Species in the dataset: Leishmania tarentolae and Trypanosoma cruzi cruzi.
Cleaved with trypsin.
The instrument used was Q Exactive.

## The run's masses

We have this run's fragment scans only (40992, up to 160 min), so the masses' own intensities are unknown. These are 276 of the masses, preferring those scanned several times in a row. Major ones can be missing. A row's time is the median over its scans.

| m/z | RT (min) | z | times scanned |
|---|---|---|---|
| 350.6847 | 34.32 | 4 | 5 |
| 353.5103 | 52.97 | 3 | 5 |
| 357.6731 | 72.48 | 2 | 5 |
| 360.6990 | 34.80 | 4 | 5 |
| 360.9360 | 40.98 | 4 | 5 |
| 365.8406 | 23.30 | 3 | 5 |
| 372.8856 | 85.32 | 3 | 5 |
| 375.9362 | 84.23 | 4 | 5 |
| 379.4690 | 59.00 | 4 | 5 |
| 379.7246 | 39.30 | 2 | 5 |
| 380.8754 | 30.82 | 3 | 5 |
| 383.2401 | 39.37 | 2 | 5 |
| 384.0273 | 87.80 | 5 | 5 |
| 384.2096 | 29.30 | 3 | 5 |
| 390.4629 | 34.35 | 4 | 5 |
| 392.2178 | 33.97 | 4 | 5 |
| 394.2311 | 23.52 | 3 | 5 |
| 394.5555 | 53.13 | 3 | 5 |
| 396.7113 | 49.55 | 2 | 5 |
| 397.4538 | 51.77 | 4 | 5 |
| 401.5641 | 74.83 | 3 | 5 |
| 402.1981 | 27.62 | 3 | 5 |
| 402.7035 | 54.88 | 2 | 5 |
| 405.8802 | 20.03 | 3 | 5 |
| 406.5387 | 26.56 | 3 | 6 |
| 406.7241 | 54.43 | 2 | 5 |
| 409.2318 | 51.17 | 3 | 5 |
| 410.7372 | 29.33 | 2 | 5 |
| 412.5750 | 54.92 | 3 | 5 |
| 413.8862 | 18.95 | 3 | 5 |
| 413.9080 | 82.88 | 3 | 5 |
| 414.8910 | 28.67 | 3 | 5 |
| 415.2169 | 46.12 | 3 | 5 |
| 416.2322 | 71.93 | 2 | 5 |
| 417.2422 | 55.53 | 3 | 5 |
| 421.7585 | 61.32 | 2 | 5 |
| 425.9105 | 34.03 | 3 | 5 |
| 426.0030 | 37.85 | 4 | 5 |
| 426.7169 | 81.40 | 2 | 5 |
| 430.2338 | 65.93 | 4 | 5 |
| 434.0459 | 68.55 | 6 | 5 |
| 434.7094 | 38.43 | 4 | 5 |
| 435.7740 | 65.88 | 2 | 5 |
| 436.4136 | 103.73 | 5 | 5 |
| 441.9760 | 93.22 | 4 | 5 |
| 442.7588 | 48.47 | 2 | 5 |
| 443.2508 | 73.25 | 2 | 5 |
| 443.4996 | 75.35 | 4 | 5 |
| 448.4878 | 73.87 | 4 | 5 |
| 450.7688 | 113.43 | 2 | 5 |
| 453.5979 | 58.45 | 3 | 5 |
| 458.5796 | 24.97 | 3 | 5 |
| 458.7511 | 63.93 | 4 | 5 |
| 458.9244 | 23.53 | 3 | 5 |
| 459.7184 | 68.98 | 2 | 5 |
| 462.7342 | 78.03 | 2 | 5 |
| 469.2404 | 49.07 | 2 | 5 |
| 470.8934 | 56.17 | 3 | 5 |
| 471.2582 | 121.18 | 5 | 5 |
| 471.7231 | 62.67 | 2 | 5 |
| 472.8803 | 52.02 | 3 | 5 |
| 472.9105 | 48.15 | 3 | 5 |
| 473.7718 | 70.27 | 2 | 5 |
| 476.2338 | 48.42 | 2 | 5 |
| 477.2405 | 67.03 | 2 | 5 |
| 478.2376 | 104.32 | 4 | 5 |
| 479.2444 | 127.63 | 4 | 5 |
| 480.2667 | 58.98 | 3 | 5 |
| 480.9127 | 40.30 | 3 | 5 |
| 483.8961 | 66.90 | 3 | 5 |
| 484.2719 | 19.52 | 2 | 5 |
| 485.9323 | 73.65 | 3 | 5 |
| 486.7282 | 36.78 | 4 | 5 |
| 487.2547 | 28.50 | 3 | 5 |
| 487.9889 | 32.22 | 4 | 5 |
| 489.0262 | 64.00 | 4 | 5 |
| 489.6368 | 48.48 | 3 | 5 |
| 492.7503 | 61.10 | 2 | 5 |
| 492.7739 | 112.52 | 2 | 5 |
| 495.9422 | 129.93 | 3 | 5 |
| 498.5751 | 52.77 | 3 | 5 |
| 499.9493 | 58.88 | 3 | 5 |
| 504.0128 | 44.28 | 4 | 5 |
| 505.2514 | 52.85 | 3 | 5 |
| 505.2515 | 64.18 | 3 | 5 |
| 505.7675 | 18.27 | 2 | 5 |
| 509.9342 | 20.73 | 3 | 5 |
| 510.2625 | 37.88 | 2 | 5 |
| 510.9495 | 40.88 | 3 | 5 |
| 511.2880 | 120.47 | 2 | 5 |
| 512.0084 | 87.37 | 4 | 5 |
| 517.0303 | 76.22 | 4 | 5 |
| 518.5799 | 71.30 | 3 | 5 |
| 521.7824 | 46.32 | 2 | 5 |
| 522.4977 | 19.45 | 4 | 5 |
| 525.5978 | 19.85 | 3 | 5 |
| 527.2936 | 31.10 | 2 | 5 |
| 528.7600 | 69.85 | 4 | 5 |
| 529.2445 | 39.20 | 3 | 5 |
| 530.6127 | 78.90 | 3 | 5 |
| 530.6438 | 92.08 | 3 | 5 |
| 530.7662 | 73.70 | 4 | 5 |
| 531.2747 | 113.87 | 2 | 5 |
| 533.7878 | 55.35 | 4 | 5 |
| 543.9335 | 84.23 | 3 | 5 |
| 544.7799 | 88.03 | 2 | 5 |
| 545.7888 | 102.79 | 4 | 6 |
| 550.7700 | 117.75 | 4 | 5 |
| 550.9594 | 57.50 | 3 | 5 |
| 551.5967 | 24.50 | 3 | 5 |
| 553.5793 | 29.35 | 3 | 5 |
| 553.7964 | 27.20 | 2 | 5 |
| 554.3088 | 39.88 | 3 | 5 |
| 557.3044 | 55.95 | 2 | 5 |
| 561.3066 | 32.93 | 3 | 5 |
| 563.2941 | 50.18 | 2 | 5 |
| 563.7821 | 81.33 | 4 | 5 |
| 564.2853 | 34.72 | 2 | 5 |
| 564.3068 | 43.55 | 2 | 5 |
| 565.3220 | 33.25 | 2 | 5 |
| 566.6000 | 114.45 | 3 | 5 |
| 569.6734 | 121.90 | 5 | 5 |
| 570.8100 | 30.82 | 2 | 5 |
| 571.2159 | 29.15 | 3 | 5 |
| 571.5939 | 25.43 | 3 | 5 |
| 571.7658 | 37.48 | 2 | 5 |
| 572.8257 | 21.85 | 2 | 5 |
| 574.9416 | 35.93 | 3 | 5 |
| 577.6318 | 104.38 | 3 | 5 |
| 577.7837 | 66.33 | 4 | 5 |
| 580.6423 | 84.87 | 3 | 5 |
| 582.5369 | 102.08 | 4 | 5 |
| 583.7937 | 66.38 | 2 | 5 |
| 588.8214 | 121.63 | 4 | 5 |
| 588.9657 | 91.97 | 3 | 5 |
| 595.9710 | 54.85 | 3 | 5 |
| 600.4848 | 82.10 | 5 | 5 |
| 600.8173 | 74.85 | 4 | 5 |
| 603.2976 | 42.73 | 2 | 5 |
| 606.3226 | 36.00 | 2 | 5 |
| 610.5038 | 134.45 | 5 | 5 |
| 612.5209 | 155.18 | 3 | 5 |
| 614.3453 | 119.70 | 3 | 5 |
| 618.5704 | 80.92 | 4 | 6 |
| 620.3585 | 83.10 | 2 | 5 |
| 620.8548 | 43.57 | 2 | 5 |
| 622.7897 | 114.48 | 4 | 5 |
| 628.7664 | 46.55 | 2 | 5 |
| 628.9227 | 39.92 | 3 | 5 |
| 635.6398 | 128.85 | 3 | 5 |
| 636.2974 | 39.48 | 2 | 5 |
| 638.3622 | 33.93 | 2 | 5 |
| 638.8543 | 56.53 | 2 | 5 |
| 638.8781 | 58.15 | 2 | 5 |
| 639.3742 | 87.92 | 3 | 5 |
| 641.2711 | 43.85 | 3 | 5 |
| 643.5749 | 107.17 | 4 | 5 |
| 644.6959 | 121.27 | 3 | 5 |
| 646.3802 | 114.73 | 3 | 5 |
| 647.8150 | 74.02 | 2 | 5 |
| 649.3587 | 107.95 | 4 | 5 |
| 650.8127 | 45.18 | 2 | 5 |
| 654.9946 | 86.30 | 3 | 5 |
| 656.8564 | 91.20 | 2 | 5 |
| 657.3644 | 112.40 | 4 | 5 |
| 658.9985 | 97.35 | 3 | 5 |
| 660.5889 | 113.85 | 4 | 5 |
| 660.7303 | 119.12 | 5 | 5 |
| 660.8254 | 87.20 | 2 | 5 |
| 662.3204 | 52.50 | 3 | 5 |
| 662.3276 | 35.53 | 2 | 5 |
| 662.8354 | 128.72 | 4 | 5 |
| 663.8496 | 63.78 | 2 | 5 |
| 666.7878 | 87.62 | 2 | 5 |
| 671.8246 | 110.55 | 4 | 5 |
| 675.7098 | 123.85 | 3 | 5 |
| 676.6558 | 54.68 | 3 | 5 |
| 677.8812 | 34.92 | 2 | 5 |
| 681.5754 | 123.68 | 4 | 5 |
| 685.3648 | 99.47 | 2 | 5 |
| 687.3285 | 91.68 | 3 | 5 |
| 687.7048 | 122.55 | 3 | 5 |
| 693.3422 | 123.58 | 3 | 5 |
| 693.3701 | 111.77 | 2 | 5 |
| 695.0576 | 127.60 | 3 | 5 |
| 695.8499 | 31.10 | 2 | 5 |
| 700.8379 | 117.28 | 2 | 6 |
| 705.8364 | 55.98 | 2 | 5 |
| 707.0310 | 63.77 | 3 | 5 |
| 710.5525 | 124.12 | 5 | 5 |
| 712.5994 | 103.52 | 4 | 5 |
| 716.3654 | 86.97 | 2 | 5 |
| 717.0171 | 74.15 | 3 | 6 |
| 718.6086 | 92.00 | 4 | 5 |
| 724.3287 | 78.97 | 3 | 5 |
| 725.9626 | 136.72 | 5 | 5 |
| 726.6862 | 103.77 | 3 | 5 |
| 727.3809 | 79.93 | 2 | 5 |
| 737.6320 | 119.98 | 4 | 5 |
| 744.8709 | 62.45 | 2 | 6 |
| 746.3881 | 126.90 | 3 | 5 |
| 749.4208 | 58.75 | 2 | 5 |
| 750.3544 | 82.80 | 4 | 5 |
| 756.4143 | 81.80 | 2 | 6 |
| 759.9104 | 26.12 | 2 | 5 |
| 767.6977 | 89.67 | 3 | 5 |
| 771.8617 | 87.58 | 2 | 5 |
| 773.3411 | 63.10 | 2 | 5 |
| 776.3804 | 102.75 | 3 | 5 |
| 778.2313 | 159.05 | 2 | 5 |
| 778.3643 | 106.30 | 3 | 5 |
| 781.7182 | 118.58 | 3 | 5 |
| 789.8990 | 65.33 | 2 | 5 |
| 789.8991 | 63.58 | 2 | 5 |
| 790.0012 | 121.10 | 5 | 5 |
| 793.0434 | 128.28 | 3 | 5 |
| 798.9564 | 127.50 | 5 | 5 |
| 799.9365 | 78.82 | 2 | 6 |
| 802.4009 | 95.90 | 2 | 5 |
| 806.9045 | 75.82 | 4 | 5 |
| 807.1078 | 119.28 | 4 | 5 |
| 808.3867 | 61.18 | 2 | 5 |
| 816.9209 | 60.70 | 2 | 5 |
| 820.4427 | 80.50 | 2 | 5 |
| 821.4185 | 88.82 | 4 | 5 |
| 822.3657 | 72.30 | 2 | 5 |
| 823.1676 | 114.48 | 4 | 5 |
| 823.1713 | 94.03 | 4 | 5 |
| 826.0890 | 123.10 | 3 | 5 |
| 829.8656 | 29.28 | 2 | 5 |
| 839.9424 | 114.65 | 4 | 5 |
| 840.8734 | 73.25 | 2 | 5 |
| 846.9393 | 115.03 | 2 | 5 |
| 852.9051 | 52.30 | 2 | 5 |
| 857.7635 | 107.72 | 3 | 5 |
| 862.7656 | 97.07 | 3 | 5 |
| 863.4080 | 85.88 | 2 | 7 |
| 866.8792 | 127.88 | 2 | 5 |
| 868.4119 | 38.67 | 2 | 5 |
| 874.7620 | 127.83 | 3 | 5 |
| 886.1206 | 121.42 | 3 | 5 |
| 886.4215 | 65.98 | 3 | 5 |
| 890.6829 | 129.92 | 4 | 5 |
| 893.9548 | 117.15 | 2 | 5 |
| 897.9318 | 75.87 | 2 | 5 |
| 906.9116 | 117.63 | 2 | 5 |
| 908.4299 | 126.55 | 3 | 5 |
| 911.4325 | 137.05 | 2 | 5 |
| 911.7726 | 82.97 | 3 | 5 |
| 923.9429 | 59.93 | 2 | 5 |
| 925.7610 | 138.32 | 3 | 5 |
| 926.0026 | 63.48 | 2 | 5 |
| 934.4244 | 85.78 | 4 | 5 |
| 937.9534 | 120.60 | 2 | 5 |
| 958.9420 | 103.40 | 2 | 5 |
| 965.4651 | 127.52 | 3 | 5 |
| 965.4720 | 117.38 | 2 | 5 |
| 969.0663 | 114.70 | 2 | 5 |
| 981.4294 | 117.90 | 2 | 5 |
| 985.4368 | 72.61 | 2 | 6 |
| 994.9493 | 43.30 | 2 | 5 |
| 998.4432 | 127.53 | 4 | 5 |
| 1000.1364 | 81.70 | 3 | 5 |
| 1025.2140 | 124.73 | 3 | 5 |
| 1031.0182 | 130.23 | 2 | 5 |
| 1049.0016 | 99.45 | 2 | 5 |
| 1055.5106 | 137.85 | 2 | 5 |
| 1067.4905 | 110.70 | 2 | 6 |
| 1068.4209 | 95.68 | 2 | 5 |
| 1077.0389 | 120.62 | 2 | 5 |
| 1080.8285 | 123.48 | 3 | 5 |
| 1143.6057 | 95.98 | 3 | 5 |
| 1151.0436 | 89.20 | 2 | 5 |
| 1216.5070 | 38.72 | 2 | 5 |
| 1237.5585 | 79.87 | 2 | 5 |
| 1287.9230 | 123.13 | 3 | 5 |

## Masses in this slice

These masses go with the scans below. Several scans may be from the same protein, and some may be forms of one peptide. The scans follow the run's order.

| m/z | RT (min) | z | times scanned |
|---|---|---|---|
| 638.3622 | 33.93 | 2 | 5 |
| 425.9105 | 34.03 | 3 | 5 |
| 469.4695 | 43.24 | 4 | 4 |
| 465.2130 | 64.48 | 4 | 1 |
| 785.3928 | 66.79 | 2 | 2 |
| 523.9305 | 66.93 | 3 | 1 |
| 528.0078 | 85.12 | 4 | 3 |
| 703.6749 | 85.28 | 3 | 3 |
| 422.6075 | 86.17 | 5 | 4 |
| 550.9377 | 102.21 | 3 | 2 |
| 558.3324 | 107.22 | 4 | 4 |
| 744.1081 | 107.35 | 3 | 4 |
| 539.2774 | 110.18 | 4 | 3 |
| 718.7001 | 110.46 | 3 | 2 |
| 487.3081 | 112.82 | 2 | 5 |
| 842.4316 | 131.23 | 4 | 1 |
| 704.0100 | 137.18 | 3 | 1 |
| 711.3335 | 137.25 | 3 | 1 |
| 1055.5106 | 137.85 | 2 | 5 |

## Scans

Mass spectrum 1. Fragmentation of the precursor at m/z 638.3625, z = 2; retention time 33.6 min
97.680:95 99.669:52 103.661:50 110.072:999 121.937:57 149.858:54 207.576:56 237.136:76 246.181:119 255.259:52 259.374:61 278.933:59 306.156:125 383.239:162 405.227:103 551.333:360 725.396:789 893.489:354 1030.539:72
Proposed peptide: RPLATADPAHVK
Confidence: 90%
What each peak is:
  110.072 imm H
  237.136 b2-NH3
  246.181 y2
  306.156 PAH internal
  383.239 y3
  405.227 PAHV internal
  551.333 y5
  725.396 b7
  893.489 b9
  1030.539 b10

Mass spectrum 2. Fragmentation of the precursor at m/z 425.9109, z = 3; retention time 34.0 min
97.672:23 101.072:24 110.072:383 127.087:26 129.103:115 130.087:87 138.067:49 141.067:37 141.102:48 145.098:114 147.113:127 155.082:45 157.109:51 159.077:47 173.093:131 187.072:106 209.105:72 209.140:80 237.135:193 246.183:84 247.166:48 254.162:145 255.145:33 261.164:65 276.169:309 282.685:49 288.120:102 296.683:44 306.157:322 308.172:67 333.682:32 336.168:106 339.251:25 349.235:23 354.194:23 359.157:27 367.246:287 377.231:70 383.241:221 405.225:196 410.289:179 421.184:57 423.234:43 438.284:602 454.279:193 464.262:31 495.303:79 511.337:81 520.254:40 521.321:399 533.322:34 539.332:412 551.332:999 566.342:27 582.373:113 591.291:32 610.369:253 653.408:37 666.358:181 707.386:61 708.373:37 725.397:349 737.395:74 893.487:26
The same neutral mass as scan 1, at another charge and at about the same time. Recurring here: scan 1's b7, b9, y2, y3 and y5.
Proposed peptide: RPLATADPAHVK
Confidence: 99%
What each peak is:
  110.072 imm H
  129.103 y1-H2O
  130.087 y1-NH3
  145.098 AT-CO internal
  147.113 y1
  155.082 AT-H2O internal
  159.077 AD-CO internal
  173.093 AT internal
  187.072 AD internal
  209.105 AH internal
  237.135 b2-NH3
  246.183 y2
  254.162 b2
  261.164 b5-H2O^2
  276.169 y5^2
  288.120 TAD internal
  296.683 b6-H2O^2
  306.157 PAH internal
  308.172 AHV internal
  333.682 y6^2
  339.251 a3
  349.235 b3-H2O
  354.194 b7-H2O^2
  359.157 ATAD internal
  367.246 b3
  383.241 y3
  405.225 PAHV internal
  410.289 a4
  421.184 DPAH internal
  438.284 b4
  454.279 y4
  511.337 a5
  521.321 b5-H2O
  539.332 b5
  551.332 y5
  582.373 a6
  610.369 b6
  666.358 y6
  707.386 b7-H2O
  708.373 b7-NH3
  725.397 b7
  737.395 y7
  893.487 b9

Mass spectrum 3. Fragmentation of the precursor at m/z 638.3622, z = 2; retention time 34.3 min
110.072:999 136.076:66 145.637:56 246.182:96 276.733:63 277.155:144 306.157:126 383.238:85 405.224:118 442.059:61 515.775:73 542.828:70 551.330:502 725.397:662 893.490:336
The same precursor as scan 1. Shared peaks include that scan's b7, b9, y2, y3 and y5.
Proposed peptide: RPLATADPAHVK
Confidence: 90%
What each peak is:
  110.072 imm H
  246.182 y2
  306.157 PAH internal
  383.238 y3
  405.224 PAHV internal
  515.775 b10^2
  551.330 y5
  725.397 b7
  893.490 b9

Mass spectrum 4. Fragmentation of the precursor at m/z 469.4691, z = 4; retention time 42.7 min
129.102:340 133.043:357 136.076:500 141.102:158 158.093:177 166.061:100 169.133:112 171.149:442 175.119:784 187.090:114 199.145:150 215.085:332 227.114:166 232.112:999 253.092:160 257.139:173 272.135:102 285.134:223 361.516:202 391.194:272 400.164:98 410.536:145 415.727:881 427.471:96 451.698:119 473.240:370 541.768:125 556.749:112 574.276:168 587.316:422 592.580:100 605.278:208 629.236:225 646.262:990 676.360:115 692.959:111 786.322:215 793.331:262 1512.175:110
Proposed peptide: C[+57.0215]VDRDFHDSRPVSER
Confidence: 99%
What each peak is:
  133.043 a1
  158.093 y1-NH3
  175.119 y1
  232.112 a2
  253.092 HD internal
  257.139 FH-CO internal
  272.135 DR internal
  285.134 FH internal
  361.516 y9^3
  391.194 y3
  400.164 DFH internal
  410.536 y10^3
  415.727 y7^2
  473.240 y8^2
  541.768 y9^2
  587.316 y5
  629.236 b5-NH3
  646.262 b5
  793.331 b6

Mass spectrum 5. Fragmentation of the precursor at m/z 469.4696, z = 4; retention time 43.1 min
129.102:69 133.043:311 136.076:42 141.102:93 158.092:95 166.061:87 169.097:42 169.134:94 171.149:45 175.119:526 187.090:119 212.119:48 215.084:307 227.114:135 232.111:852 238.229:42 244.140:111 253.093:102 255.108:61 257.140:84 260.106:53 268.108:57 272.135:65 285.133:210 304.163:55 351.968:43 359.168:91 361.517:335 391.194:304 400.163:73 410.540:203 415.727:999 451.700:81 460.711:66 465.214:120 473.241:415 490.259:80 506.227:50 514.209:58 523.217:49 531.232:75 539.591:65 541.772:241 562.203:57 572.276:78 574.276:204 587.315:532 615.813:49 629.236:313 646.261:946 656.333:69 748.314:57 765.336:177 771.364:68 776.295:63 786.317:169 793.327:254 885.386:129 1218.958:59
The same precursor as scan 4 and at about the same time. Recurring here: that scan's y1, y3, y5, y7^2, y8^2, y9^2, y9^3 and y10^3.
Proposed peptide: C[+57.0215]VDRDFHDSRPVSER
Confidence: 99%
What each peak is:
  133.043 a1
  158.092 y1-NH3
  175.119 y1
  232.111 a2
  244.140 SR internal
  253.093 HD internal
  257.140 FH-CO internal
  260.106 b2
  272.135 DR internal
  285.133 FH internal
  304.163 y2
  359.168 DSR internal
  361.517 y9^3
  391.194 y3
  400.163 DFH internal
  410.540 y10^3
  415.727 y7^2
  465.214 precursor-NH3^4
  473.241 y8^2
  490.259 y4
  514.209 b4-NH3
  523.217 b8^2
  531.232 b4
  541.772 y9^2
  572.276 y14^3
  587.315 y5
  629.236 b5-NH3
  646.261 b5
  765.336 a6
  776.295 b6-NH3
  793.327 b6

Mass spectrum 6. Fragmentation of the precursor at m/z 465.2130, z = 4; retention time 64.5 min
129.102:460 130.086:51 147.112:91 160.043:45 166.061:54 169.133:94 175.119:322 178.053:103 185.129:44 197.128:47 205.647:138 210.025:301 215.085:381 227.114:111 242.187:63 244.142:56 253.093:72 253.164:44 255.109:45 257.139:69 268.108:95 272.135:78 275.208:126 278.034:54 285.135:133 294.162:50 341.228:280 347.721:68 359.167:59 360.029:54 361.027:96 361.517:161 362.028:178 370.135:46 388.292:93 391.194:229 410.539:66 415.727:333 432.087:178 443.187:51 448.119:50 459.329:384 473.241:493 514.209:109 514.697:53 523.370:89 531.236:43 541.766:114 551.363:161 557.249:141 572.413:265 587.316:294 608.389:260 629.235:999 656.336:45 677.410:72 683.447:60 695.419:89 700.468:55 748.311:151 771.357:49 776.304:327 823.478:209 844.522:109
Relative to scan 4, the neutral mass is about 17.02 Da lighter. Recurring here: that scan's y1, y3, y5, y7^2, y8^2, y9^2, y9^3 and y10^3. Moved by the same mass: scan 4's b5 to 629.235, b6 to 776.304.
Proposed peptide: C[+39.9949]VDRDFHDSRPVSER
Confidence: 70%
What each peak is:
  169.133 PV-CO internal
  175.119 y1
  197.128 PV internal
  215.085 a2
  244.142 SR internal
  253.093 HD internal
  257.139 FH-CO internal
  272.135 DR internal
  285.135 FH internal
  294.162 y5^2
  359.167 DSR internal
  361.517 y9^3
  391.194 y3
  410.539 y10^3
  415.727 y7^2
  473.241 y8^2
  514.209 b4
  514.697 b8^2
  541.766 y9^2
  587.316 y5
  629.235 b5
  748.311 a6
  776.304 b6

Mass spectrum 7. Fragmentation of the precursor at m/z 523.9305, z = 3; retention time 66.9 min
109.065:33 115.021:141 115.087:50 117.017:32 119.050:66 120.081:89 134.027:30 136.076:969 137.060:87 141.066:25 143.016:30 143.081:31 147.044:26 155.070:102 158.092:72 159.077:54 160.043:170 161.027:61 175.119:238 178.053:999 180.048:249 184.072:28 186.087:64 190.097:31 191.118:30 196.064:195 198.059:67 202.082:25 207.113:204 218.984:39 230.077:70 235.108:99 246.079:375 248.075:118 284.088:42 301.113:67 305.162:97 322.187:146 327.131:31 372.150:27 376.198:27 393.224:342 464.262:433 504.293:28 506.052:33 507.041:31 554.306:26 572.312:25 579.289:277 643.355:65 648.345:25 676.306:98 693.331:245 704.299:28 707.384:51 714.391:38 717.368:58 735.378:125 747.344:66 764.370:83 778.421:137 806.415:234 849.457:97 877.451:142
Proposed peptide: YALRGSSAANDAAFR
Confidence: 99%
What each peak is:
  115.087 AA-CO internal
  120.081 imm F
  136.076 imm Y
  141.066 SA-H2O internal
  143.081 AA internal
  158.092 y1-NH3
  159.077 SA internal
  175.119 y1
  186.087 AN internal
  202.082 ND-CO internal
  207.113 a2
  230.077 ND internal
  235.108 b2
  301.113 AND internal
  305.162 y2-NH3
  322.187 y2
  372.150 AAND internal
  376.198 y3-NH3
  393.224 y3
  464.262 y4
  504.293 b4
  579.289 y5
  648.345 b6
  676.306 y6-NH3
  693.331 y6
  707.384 a7
  717.368 b7-H2O
  735.378 b7
  747.344 y7-NH3
  764.370 y7
  778.421 a8
  806.415 b8
  849.457 a9
  877.451 b9

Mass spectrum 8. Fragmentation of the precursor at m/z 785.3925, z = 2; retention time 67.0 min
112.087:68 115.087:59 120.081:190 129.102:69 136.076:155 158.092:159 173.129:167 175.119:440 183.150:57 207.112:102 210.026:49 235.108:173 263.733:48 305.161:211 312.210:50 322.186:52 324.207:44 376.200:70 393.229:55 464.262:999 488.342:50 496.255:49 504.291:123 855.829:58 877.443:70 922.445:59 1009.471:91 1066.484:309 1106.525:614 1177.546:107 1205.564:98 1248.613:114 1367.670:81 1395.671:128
The same neutral mass as scan 7, at another charge and at about the same time. Recurring here: scan 7's b2, b4, b9, y1, y2, y3 and y4.
Proposed peptide: YALRGSSAANDAAFR
Confidence: 99%
What each peak is:
  112.087 imm R-NH3
  120.081 imm F
  136.076 imm Y
  158.092 y1-NH3
  175.119 y1
  207.112 a2
  235.108 b2
  305.161 y2-NH3
  322.186 y2
  376.200 y3-NH3
  393.229 y3
  464.262 y4
  496.255 b10^2
  504.291 b4
  877.443 b9
  922.445 y9
  1009.471 y10
  1066.484 y11
  1106.525 b11
  1177.546 b12
  1205.564 y12-NH3
  1248.613 b13
  1367.670 a14
  1395.671 b14

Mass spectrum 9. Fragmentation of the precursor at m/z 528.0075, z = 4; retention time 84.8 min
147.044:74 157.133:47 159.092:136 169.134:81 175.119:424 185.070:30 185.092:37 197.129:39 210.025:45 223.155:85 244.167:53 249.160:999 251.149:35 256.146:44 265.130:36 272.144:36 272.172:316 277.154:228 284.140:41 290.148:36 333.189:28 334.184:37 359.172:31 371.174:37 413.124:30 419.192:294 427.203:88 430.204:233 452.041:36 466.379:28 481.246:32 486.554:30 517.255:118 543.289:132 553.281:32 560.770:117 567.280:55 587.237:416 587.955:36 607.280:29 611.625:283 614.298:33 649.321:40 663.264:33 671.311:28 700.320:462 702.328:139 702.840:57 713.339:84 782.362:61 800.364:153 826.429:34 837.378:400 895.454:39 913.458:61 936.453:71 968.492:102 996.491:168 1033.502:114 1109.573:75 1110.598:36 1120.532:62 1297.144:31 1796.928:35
Proposed peptide: YLASRDPWSPVHIC[+57.0215]HDR
Confidence: 99%
What each peak is:
  159.092 imm W
  169.134 PV-CO internal
  175.119 y1
  185.092 SP internal
  197.129 PV internal
  223.155 HI-CO internal
  249.160 a2
  251.149 HI internal
  256.146 PW-CO internal
  277.154 b2
  284.140 PW internal
  290.148 y2
  371.174 PWS internal
  413.124 C[+57.0215]HD internal
  419.192 y6^2
  427.203 y3
  430.204 ASRD internal
  517.255 y8^2
  560.770 y9^2
  587.237 y4
  611.625 y15^3
  649.321 y16^3
  700.320 y5
  837.378 y6
  936.453 y7
  1033.502 y8
  1120.532 y9

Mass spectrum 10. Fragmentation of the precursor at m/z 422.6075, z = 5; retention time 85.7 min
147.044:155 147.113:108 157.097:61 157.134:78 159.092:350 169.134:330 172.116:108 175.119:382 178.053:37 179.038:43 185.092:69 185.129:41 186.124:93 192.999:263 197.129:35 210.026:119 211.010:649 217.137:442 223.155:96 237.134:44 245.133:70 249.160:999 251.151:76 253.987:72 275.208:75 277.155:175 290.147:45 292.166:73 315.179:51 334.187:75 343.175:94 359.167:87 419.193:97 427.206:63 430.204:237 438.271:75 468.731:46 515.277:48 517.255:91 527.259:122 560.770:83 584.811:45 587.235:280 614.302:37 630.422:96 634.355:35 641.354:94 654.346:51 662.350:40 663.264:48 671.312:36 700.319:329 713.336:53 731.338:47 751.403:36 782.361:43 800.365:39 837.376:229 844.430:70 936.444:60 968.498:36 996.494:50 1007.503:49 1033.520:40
Same neutral mass as scan 9, in a different charge state. Recurring here: that scan's y3, y4, y5, y6, y6^2, y7, y8^2 and y9^2.
Proposed peptide: YLASRDPWSPVHIC[+57.0215]HDR
Confidence: 99%
What each peak is:
  157.097 SP-CO internal
  157.134 LA-CO internal
  159.092 imm W
  169.134 PV-CO internal
  175.119 y1
  185.092 SP internal
  185.129 LA internal
  197.129 PV internal
  223.155 HI-CO internal
  237.134 VH internal
  249.160 a2
  251.151 HI internal
  277.155 b2
  290.147 y2
  315.179 ASR internal
  334.187 PVH internal
  359.167 SRD internal
  419.193 y6^2
  427.206 y3
  430.204 ASRD internal
  468.731 y7^2
  517.255 y8^2
  560.770 y9^2
  587.235 y4
  700.319 y5
  837.376 y6
  936.444 y7

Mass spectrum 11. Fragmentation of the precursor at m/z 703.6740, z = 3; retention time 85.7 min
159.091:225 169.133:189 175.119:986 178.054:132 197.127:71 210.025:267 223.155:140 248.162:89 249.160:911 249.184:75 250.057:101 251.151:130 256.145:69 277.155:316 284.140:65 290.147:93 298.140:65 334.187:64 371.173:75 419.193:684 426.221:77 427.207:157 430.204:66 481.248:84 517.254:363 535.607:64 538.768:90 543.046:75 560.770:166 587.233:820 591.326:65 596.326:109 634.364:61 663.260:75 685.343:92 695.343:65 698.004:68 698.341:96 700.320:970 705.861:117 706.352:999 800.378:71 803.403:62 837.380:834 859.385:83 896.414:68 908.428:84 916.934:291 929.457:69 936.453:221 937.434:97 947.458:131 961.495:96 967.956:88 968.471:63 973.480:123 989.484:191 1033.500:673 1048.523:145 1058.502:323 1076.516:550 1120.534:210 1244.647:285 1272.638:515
The same neutral mass as scan 9, in a different charge state. Shared peaks include that scan's y5, y6, y6^2, y7, y8, y8^2, y9 and y9^2.
Proposed peptide: YLASRDPWSPVHIC[+57.0215]HDR
Confidence: 99%
What each peak is:
  159.091 imm W
  169.133 PV-CO internal
  175.119 y1
  197.127 PV internal
  223.155 HI-CO internal
  249.160 a2
  251.151 HI internal
  256.145 PW-CO internal
  277.155 b2
  284.140 PW internal
  290.147 y2
  334.187 PVH internal
  371.173 PWS internal
  419.193 y6^2
  427.207 y3
  430.204 ASRD internal
  517.254 y8^2
  538.768 b9^2
  560.770 y9^2
  587.233 y4
  591.326 b5
  698.004 precursor-NH3^3
  698.341 precursor-NH3^3 M+1
  700.320 y5
  706.352 b6
  803.403 b7
  837.380 y6
  908.428 y15-NH3^2
  916.934 y15^2
  936.453 y7
  961.495 a8
  967.956 b16^2
  973.480 y16^2
  989.484 b8
  1033.500 y8
  1048.523 a9
  1058.502 b9-H2O
  1076.516 b9
  1120.534 y9
  1244.647 a11
  1272.638 b11

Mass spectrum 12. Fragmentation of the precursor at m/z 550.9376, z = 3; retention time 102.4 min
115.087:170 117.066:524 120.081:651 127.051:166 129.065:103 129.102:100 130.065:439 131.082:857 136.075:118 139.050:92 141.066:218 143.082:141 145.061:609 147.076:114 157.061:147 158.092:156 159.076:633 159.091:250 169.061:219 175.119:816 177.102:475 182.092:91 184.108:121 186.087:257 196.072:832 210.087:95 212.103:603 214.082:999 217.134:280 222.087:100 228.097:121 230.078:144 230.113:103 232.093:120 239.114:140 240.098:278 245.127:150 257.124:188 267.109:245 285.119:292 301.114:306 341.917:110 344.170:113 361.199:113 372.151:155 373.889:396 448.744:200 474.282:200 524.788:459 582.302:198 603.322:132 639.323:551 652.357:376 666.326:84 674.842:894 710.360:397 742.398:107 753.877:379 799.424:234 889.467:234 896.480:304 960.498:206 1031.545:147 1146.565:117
Proposed peptide: GSSAANDAAFRELWR
Confidence: 99%
What each peak is:
  115.087 AA-CO internal
  117.066 a2
  120.081 imm F
  127.051 b2-H2O
  131.082 SA-CO internal
  141.066 SA-H2O internal
  143.082 AA internal
  145.061 b2
  158.092 y1-NH3
  159.076 SA internal
  159.091 imm W
  175.119 y1
  186.087 AN internal
  212.103 SAA-H2O internal
  214.082 b3-H2O
  230.078 ND internal
  230.113 SAA internal
  232.093 b3
  257.124 AAN internal
  285.119 b4-H2O
  301.114 AND internal
  344.170 y2-NH3
  361.199 y2
  372.151 AAND internal
  474.282 y3
  524.788 y8^2
  582.302 y9^2
  603.322 y4
  639.323 y10^2
  666.326 y11-NH3^2
  674.842 y11^2
  710.360 y12^2
  742.398 y5-NH3
  753.877 y13^2
  889.467 y6-NH3
  960.498 y7-NH3
  1031.545 y8-NH3
  1146.565 y9-NH3

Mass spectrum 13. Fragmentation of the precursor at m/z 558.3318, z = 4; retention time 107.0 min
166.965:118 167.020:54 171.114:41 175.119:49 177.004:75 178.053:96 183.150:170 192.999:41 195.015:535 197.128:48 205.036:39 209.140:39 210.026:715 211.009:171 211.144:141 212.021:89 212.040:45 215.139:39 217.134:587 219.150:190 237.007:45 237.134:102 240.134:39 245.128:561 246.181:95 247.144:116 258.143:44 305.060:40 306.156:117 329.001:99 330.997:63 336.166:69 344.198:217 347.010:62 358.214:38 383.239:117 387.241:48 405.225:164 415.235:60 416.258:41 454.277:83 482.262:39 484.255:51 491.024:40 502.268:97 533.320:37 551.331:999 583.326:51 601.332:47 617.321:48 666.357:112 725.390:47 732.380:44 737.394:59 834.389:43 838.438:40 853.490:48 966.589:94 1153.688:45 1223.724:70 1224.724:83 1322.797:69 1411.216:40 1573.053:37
Compared with scan 2, this peptide measures about 954.59 Da heavier. The peaks in common include that scan's y2, y3, y4, y5, y6 and y7.
Proposed peptide: IPFVASVLKRPLATADPAHVK
Confidence: 90%
What each peak is:
  183.150 a2
  211.144 b2
  240.134 VAS-H2O internal
  246.181 y2
  258.143 VAS internal
  306.156 PAH internal
  344.198 PFV internal
  358.214 b3
  383.239 y3
  405.225 PAHV internal
  415.235 PFVA internal
  454.277 y4
  502.268 PFVAS internal
  551.331 y5
  601.332 PFVASV internal
  666.357 y6
  737.394 y7
  838.438 y8

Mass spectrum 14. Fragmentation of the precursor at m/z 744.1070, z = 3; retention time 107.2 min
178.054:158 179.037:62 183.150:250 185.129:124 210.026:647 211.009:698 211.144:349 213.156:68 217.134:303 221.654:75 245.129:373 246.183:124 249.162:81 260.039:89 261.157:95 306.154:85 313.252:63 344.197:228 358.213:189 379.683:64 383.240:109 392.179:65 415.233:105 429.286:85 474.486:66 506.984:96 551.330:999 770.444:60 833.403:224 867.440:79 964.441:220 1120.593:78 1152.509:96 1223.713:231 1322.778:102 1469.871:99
The same neutral mass as scan 13, in a different charge state and at about the same time. Shared peaks include that scan's b2, b3, y2, y3 and y5.
Proposed peptide: IPFVASVLKRPLATADPAHVK
Confidence: 90%
What each peak is:
  183.150 a2
  211.144 b2
  246.183 y2
  306.154 PAH internal
  344.197 PFV internal
  358.213 b3
  383.240 y3
  415.233 PFVA internal
  551.330 y5

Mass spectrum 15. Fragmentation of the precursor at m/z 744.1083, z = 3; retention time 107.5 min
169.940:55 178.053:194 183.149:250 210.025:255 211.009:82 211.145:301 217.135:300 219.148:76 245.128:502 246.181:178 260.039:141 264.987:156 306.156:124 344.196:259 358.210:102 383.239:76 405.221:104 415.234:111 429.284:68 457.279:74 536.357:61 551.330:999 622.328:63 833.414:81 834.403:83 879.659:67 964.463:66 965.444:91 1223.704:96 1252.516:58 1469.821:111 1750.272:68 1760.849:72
The same precursor as scan 14 and at about the same time. The peaks in common include scan 14's b2, b3, y2, y3 and y5.
Proposed peptide: IPFVASVLKRPLATADPAHVK
Confidence: 90%
What each peak is:
  183.149 a2
  211.145 b2
  246.181 y2
  306.156 PAH internal
  344.196 PFV internal
  358.210 b3
  383.239 y3
  405.221 PAHV internal
  415.234 PFVA internal
  429.284 a4
  457.279 b4
  551.330 y5

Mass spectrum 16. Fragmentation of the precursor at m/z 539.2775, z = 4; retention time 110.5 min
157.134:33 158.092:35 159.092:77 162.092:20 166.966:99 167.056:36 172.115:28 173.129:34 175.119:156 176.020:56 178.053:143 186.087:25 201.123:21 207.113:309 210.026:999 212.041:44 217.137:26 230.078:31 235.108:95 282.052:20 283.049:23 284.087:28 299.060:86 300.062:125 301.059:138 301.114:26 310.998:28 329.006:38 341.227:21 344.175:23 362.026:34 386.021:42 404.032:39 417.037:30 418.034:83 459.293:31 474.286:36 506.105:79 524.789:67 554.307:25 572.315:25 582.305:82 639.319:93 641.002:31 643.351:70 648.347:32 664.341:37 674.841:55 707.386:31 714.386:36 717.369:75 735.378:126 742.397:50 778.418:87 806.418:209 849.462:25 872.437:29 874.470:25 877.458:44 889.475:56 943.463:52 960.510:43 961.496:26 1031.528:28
Compared with scan 12, this peptide measures about 503.29 Da heavier. Recurring here: scan 12's y1, y3, y8^2, y9^2, y10^2 and y11^2. Moved by the same mass: scan 12's b2 to 648.347 (b6 here), b3 to 735.378 (b7 here).
Proposed peptide: YALRGSSAANDAAFRELWR
Confidence: 99%
What each peak is:
  158.092 y1-NH3
  159.092 imm W
  175.119 y1
  207.113 a2
  235.108 b2
  301.114 AND internal
  341.227 ALR internal
  344.175 y2-NH3
  474.286 y3
  524.789 y8^2
  582.305 y9^2
  639.319 y10^2
  648.347 b6
  664.341 y18^3
  674.841 y11^2
  707.386 a7
  717.369 b7-H2O
  735.378 b7
  742.397 y5-NH3
  778.418 a8
  806.418 b8
  849.462 a9
  877.458 b9
  889.475 y6-NH3
  960.510 y17^2
  1031.528 y8-NH3

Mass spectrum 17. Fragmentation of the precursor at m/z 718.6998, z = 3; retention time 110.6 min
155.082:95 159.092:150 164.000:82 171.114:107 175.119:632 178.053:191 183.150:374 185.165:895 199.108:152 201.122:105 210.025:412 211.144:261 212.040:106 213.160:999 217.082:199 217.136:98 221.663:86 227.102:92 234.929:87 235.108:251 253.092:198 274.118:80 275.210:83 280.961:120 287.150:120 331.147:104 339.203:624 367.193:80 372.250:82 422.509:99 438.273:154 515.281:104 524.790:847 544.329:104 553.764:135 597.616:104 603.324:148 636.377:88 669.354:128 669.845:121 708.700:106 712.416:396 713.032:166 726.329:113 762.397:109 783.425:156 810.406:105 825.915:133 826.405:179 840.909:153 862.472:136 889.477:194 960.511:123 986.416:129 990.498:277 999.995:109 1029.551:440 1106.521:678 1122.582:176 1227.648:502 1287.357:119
The same neutral mass as scan 16, at another charge and at about the same time. Recurring here: scan 16's b2, y1 and y8^2.
Proposed peptide: YALRGSSAANDAAFRELWR
Confidence: 90%
What each peak is:
  159.092 imm W
  175.119 y1
  235.108 b2
  524.790 y8^2
  553.764 b11^2
  603.324 y4
  713.032 precursor-NH3^3
  825.915 y15^2
  840.909 b16^2
  889.477 y6-NH3
  990.498 b18^2
  1106.521 b11

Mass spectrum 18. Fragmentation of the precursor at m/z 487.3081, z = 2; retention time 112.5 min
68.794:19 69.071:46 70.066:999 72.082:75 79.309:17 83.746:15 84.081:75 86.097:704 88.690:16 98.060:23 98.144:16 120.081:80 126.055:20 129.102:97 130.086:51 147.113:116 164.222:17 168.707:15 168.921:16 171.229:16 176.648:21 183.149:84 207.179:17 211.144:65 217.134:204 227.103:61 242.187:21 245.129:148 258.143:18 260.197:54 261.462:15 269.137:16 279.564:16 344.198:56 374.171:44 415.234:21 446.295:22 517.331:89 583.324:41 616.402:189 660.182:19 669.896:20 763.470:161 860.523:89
Proposed peptide: IPFVASVLK
Confidence: 99%
What each peak is:
  70.066 imm P
  72.082 imm V
  84.081 imm K-NH3
  86.097 imm L/I
  120.081 imm F
  129.102 y1-H2O
  130.086 y1-NH3
  147.113 y1
  183.149 a2
  211.144 b2
  217.134 PF-CO internal
  242.187 y2-H2O
  245.129 PF internal
  258.143 VAS internal
  260.197 y2
  344.198 PFV internal
  415.234 PFVA internal
  446.295 y4
  517.331 y5
  616.402 y6
  763.470 y7
  860.523 y8

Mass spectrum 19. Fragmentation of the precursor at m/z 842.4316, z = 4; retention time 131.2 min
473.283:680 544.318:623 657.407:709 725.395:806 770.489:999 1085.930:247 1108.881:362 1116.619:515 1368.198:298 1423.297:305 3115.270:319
Proposed peptide: RPLATADPAHVKATDFEDTDVC[+57.0215]SVLLAAVQR
Confidence: 60%
What each peak is:
  473.283 y4
  544.318 y5
  657.407 y6
  725.395 b7
  770.489 y7
  1116.619 y10

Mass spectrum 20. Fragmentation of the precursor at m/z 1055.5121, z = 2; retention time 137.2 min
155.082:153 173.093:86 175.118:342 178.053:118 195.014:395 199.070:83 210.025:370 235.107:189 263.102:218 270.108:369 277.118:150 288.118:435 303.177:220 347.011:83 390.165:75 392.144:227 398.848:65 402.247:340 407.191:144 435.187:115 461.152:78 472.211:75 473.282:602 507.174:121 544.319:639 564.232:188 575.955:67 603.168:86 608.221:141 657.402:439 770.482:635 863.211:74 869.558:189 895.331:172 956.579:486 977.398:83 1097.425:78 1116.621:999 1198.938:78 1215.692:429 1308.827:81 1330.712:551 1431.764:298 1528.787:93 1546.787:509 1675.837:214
Proposed peptide: ATDFEDTDVC[+57.0215]SVLLAAVQR
Confidence: 99%
What each peak is:
  155.082 b2-H2O
  173.093 b2
  175.118 y1
  235.107 DF-CO internal
  263.102 DF internal
  270.108 b3-H2O
  277.118 FE internal
  288.118 b3
  303.177 y2
  392.144 DFE internal
  402.247 y3
  407.191 a4
  435.187 b4
  461.152 EDTD internal
  473.282 y4
  507.174 DFED internal
  544.319 y5
  564.232 b5
  657.402 y6
  770.482 y7
  869.558 y8
  895.331 b8
  956.579 y9
  1116.621 y10
  1215.692 y11
  1330.712 y12
  1431.764 y13
  1528.787 y14-H2O
  1546.787 y14
  1675.837 y15

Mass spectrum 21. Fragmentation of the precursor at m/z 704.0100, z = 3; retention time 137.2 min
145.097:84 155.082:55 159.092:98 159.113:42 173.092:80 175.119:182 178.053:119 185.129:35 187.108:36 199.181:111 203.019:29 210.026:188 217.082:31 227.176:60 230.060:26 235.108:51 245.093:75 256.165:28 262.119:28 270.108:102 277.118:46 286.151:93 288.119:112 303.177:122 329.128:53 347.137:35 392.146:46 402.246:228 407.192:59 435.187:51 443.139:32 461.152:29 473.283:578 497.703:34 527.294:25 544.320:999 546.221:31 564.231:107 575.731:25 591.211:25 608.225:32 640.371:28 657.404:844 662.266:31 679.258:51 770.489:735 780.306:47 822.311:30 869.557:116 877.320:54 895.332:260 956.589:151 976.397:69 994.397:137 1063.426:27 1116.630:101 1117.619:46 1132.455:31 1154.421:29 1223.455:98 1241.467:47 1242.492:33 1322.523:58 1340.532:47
Same neutral mass as scan 20, in a different charge state and at about the same time. Recurring here: that scan's y2, y3, y4, y5, y6, y7, y8 and y9.
Proposed peptide: ATDFEDTDVC[+57.0215]SVLLAAVQR
Confidence: 99%
What each peak is:
  145.097 a2
  155.082 b2-H2O
  159.113 SV-CO internal
  173.092 b2
  175.119 y1
  185.129 LA internal
  187.108 SV internal
  199.181 LL-CO internal
  217.082 TD internal
  227.176 LL internal
  256.165 LAA internal
  270.108 b3-H2O
  277.118 FE internal
  286.151 y2-NH3
  288.119 b3
  303.177 y2
  329.128 VC[+57.0215]S-H2O internal
  347.137 VC[+57.0215]S internal
  392.146 DFE internal
  402.246 y3
  407.192 a4
  435.187 b4
  461.152 EDTD internal
  473.283 y4
  527.294 y5-NH3
  544.320 y5
  546.221 b5-H2O
  564.231 b5
  657.404 y6
  679.258 b6
  770.489 y7
  780.306 b7
  869.557 y8
  877.320 b8-H2O
  895.332 b8
  956.589 y9
  976.397 b9-H2O
  994.397 b9
  1154.421 b10
  1223.455 b11-H2O
  1241.467 b11
  1322.523 b12-H2O
  1340.532 b12

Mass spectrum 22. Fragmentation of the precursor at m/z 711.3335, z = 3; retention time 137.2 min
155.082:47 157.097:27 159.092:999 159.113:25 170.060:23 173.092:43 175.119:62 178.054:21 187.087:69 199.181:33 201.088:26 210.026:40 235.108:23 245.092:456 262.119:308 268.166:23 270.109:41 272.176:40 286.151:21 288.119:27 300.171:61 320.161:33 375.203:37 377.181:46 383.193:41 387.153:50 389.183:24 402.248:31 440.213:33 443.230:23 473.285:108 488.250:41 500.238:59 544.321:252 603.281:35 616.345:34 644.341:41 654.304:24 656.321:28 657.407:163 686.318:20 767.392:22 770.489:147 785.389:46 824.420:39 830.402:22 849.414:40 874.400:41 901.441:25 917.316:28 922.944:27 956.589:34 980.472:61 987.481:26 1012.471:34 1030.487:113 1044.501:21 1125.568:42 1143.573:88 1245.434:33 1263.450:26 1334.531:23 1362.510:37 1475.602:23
Compared with scan 20, the neutral mass is about 21.97 Da heavier. Recurring here: that scan's b3, y1, y3, y4, y5, y6, y7 and y9. Moved by the same mass: scan 20's b8 to 917.316.
Proposed peptide: ATDFEDTDVC[+57.0215]SVLLAAVQR plus a sodium ion in place of a proton (+21.982 Da), site not determined
Confidence: 90%
What each peak is:
  155.082 b2-H2O
  173.092 b2
  175.119 y1
  270.109 b3-H2O
  286.151 y2-NH3
  288.119 b3
  402.248 y3
  473.285 y4
  544.321 y5
  657.407 y6
  770.489 y7
  849.414 y15^2
  917.316 b8
  922.944 y16^2
  956.589 y9
  980.472 y17^2
  1245.434 b11-H2O
  1263.450 b11
  1362.510 b12
  1475.602 b13

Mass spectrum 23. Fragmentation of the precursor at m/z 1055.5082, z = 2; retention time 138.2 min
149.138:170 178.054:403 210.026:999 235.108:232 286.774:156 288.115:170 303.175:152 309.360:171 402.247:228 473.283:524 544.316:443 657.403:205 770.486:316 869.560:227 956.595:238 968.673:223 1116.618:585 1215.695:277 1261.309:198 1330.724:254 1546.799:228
The same neutral mass as scan 21, at another charge. Shared peaks include that scan's y2, y3, y4, y5, y6, y7, y8 and y9.
Proposed peptide: ATDFEDTDVC[+57.0215]SVLLAAVQR
Confidence: 99%
What each peak is:
  288.115 b3
  303.175 y2
  402.247 y3
  473.283 y4
  544.316 y5
  657.403 y6
  770.486 y7
  869.560 y8
  956.595 y9
  1116.618 y10
  1215.695 y11
  1330.724 y12
  1546.799 y14

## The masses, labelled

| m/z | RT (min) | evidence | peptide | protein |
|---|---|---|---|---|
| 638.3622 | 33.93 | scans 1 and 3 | RPLATADPAHVK | Uncharacterized protein (A0A640KC04) |
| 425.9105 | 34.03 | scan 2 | RPLATADPAHVK | Uncharacterized protein (A0A640KC04) |
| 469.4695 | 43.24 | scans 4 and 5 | C[+57.0215]VDRDFHDSRPVSER | Uncharacterized protein (A0A640KC04) |
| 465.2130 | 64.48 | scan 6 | C[+39.9949]VDRDFHDSRPVSER (uncertain) | Uncharacterized protein (A0A640KC04), if the peptide is right |
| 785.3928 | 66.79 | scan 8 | YALRGSSAANDAAFR | Uncharacterized protein (A0A640KC04) |
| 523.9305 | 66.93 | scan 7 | YALRGSSAANDAAFR | Uncharacterized protein (A0A640KC04) |
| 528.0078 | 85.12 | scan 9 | YLASRDPWSPVHIC[+57.0215]HDR | Uncharacterized protein (A0A640KC04) |
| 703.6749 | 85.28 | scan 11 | YLASRDPWSPVHIC[+57.0215]HDR | Uncharacterized protein (A0A640KC04) |
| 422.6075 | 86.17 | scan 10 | YLASRDPWSPVHIC[+57.0215]HDR | Uncharacterized protein (A0A640KC04) |
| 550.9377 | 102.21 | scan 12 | GSSAANDAAFRELWR | Uncharacterized protein (A0A640KC04) |
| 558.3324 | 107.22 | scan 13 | IPFVASVLKRPLATADPAHVK | Uncharacterized protein (A0A640KC04) |
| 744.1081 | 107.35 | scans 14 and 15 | IPFVASVLKRPLATADPAHVK | Uncharacterized protein (A0A640KC04) |
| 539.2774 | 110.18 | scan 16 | YALRGSSAANDAAFRELWR | Uncharacterized protein (A0A640KC04) |
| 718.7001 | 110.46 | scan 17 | YALRGSSAANDAAFRELWR | Uncharacterized protein (A0A640KC04) |
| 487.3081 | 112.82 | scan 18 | IPFVASVLK | Uncharacterized protein (A0A640KC04) |
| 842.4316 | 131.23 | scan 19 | RPLATADPAHVKATDFEDTDVC[+57.0215]SVLLAAVQR (uncertain) | Uncharacterized protein (A0A640KC04), if the peptide is right |
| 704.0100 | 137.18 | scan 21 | ATDFEDTDVC[+57.0215]SVLLAAVQR | Uncharacterized protein (A0A640KC04) |
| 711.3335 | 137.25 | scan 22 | ATDFEDTDVC[+57.0215]SVLLAAVQR plus a sodium ion in place of a proton (+21.982 Da), site not determined | Uncharacterized protein (A0A640KC04) |
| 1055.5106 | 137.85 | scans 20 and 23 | ATDFEDTDVC[+57.0215]SVLLAAVQR | Uncharacterized protein (A0A640KC04) |

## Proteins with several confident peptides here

- Scans 1, 2, 3, 4, 5, 7, 8, 9, 10, 11, 12, 13, 14, 15, 16, 17, 18, 20, 21, 22 and 23: 9 peptides of Uncharacterized protein (LtaPh_1504100, A0A640KC04). These scans cover residues 252-306, 354-372 and 386-402 of its 686 residues. Scans 6 and 19 may belong here too.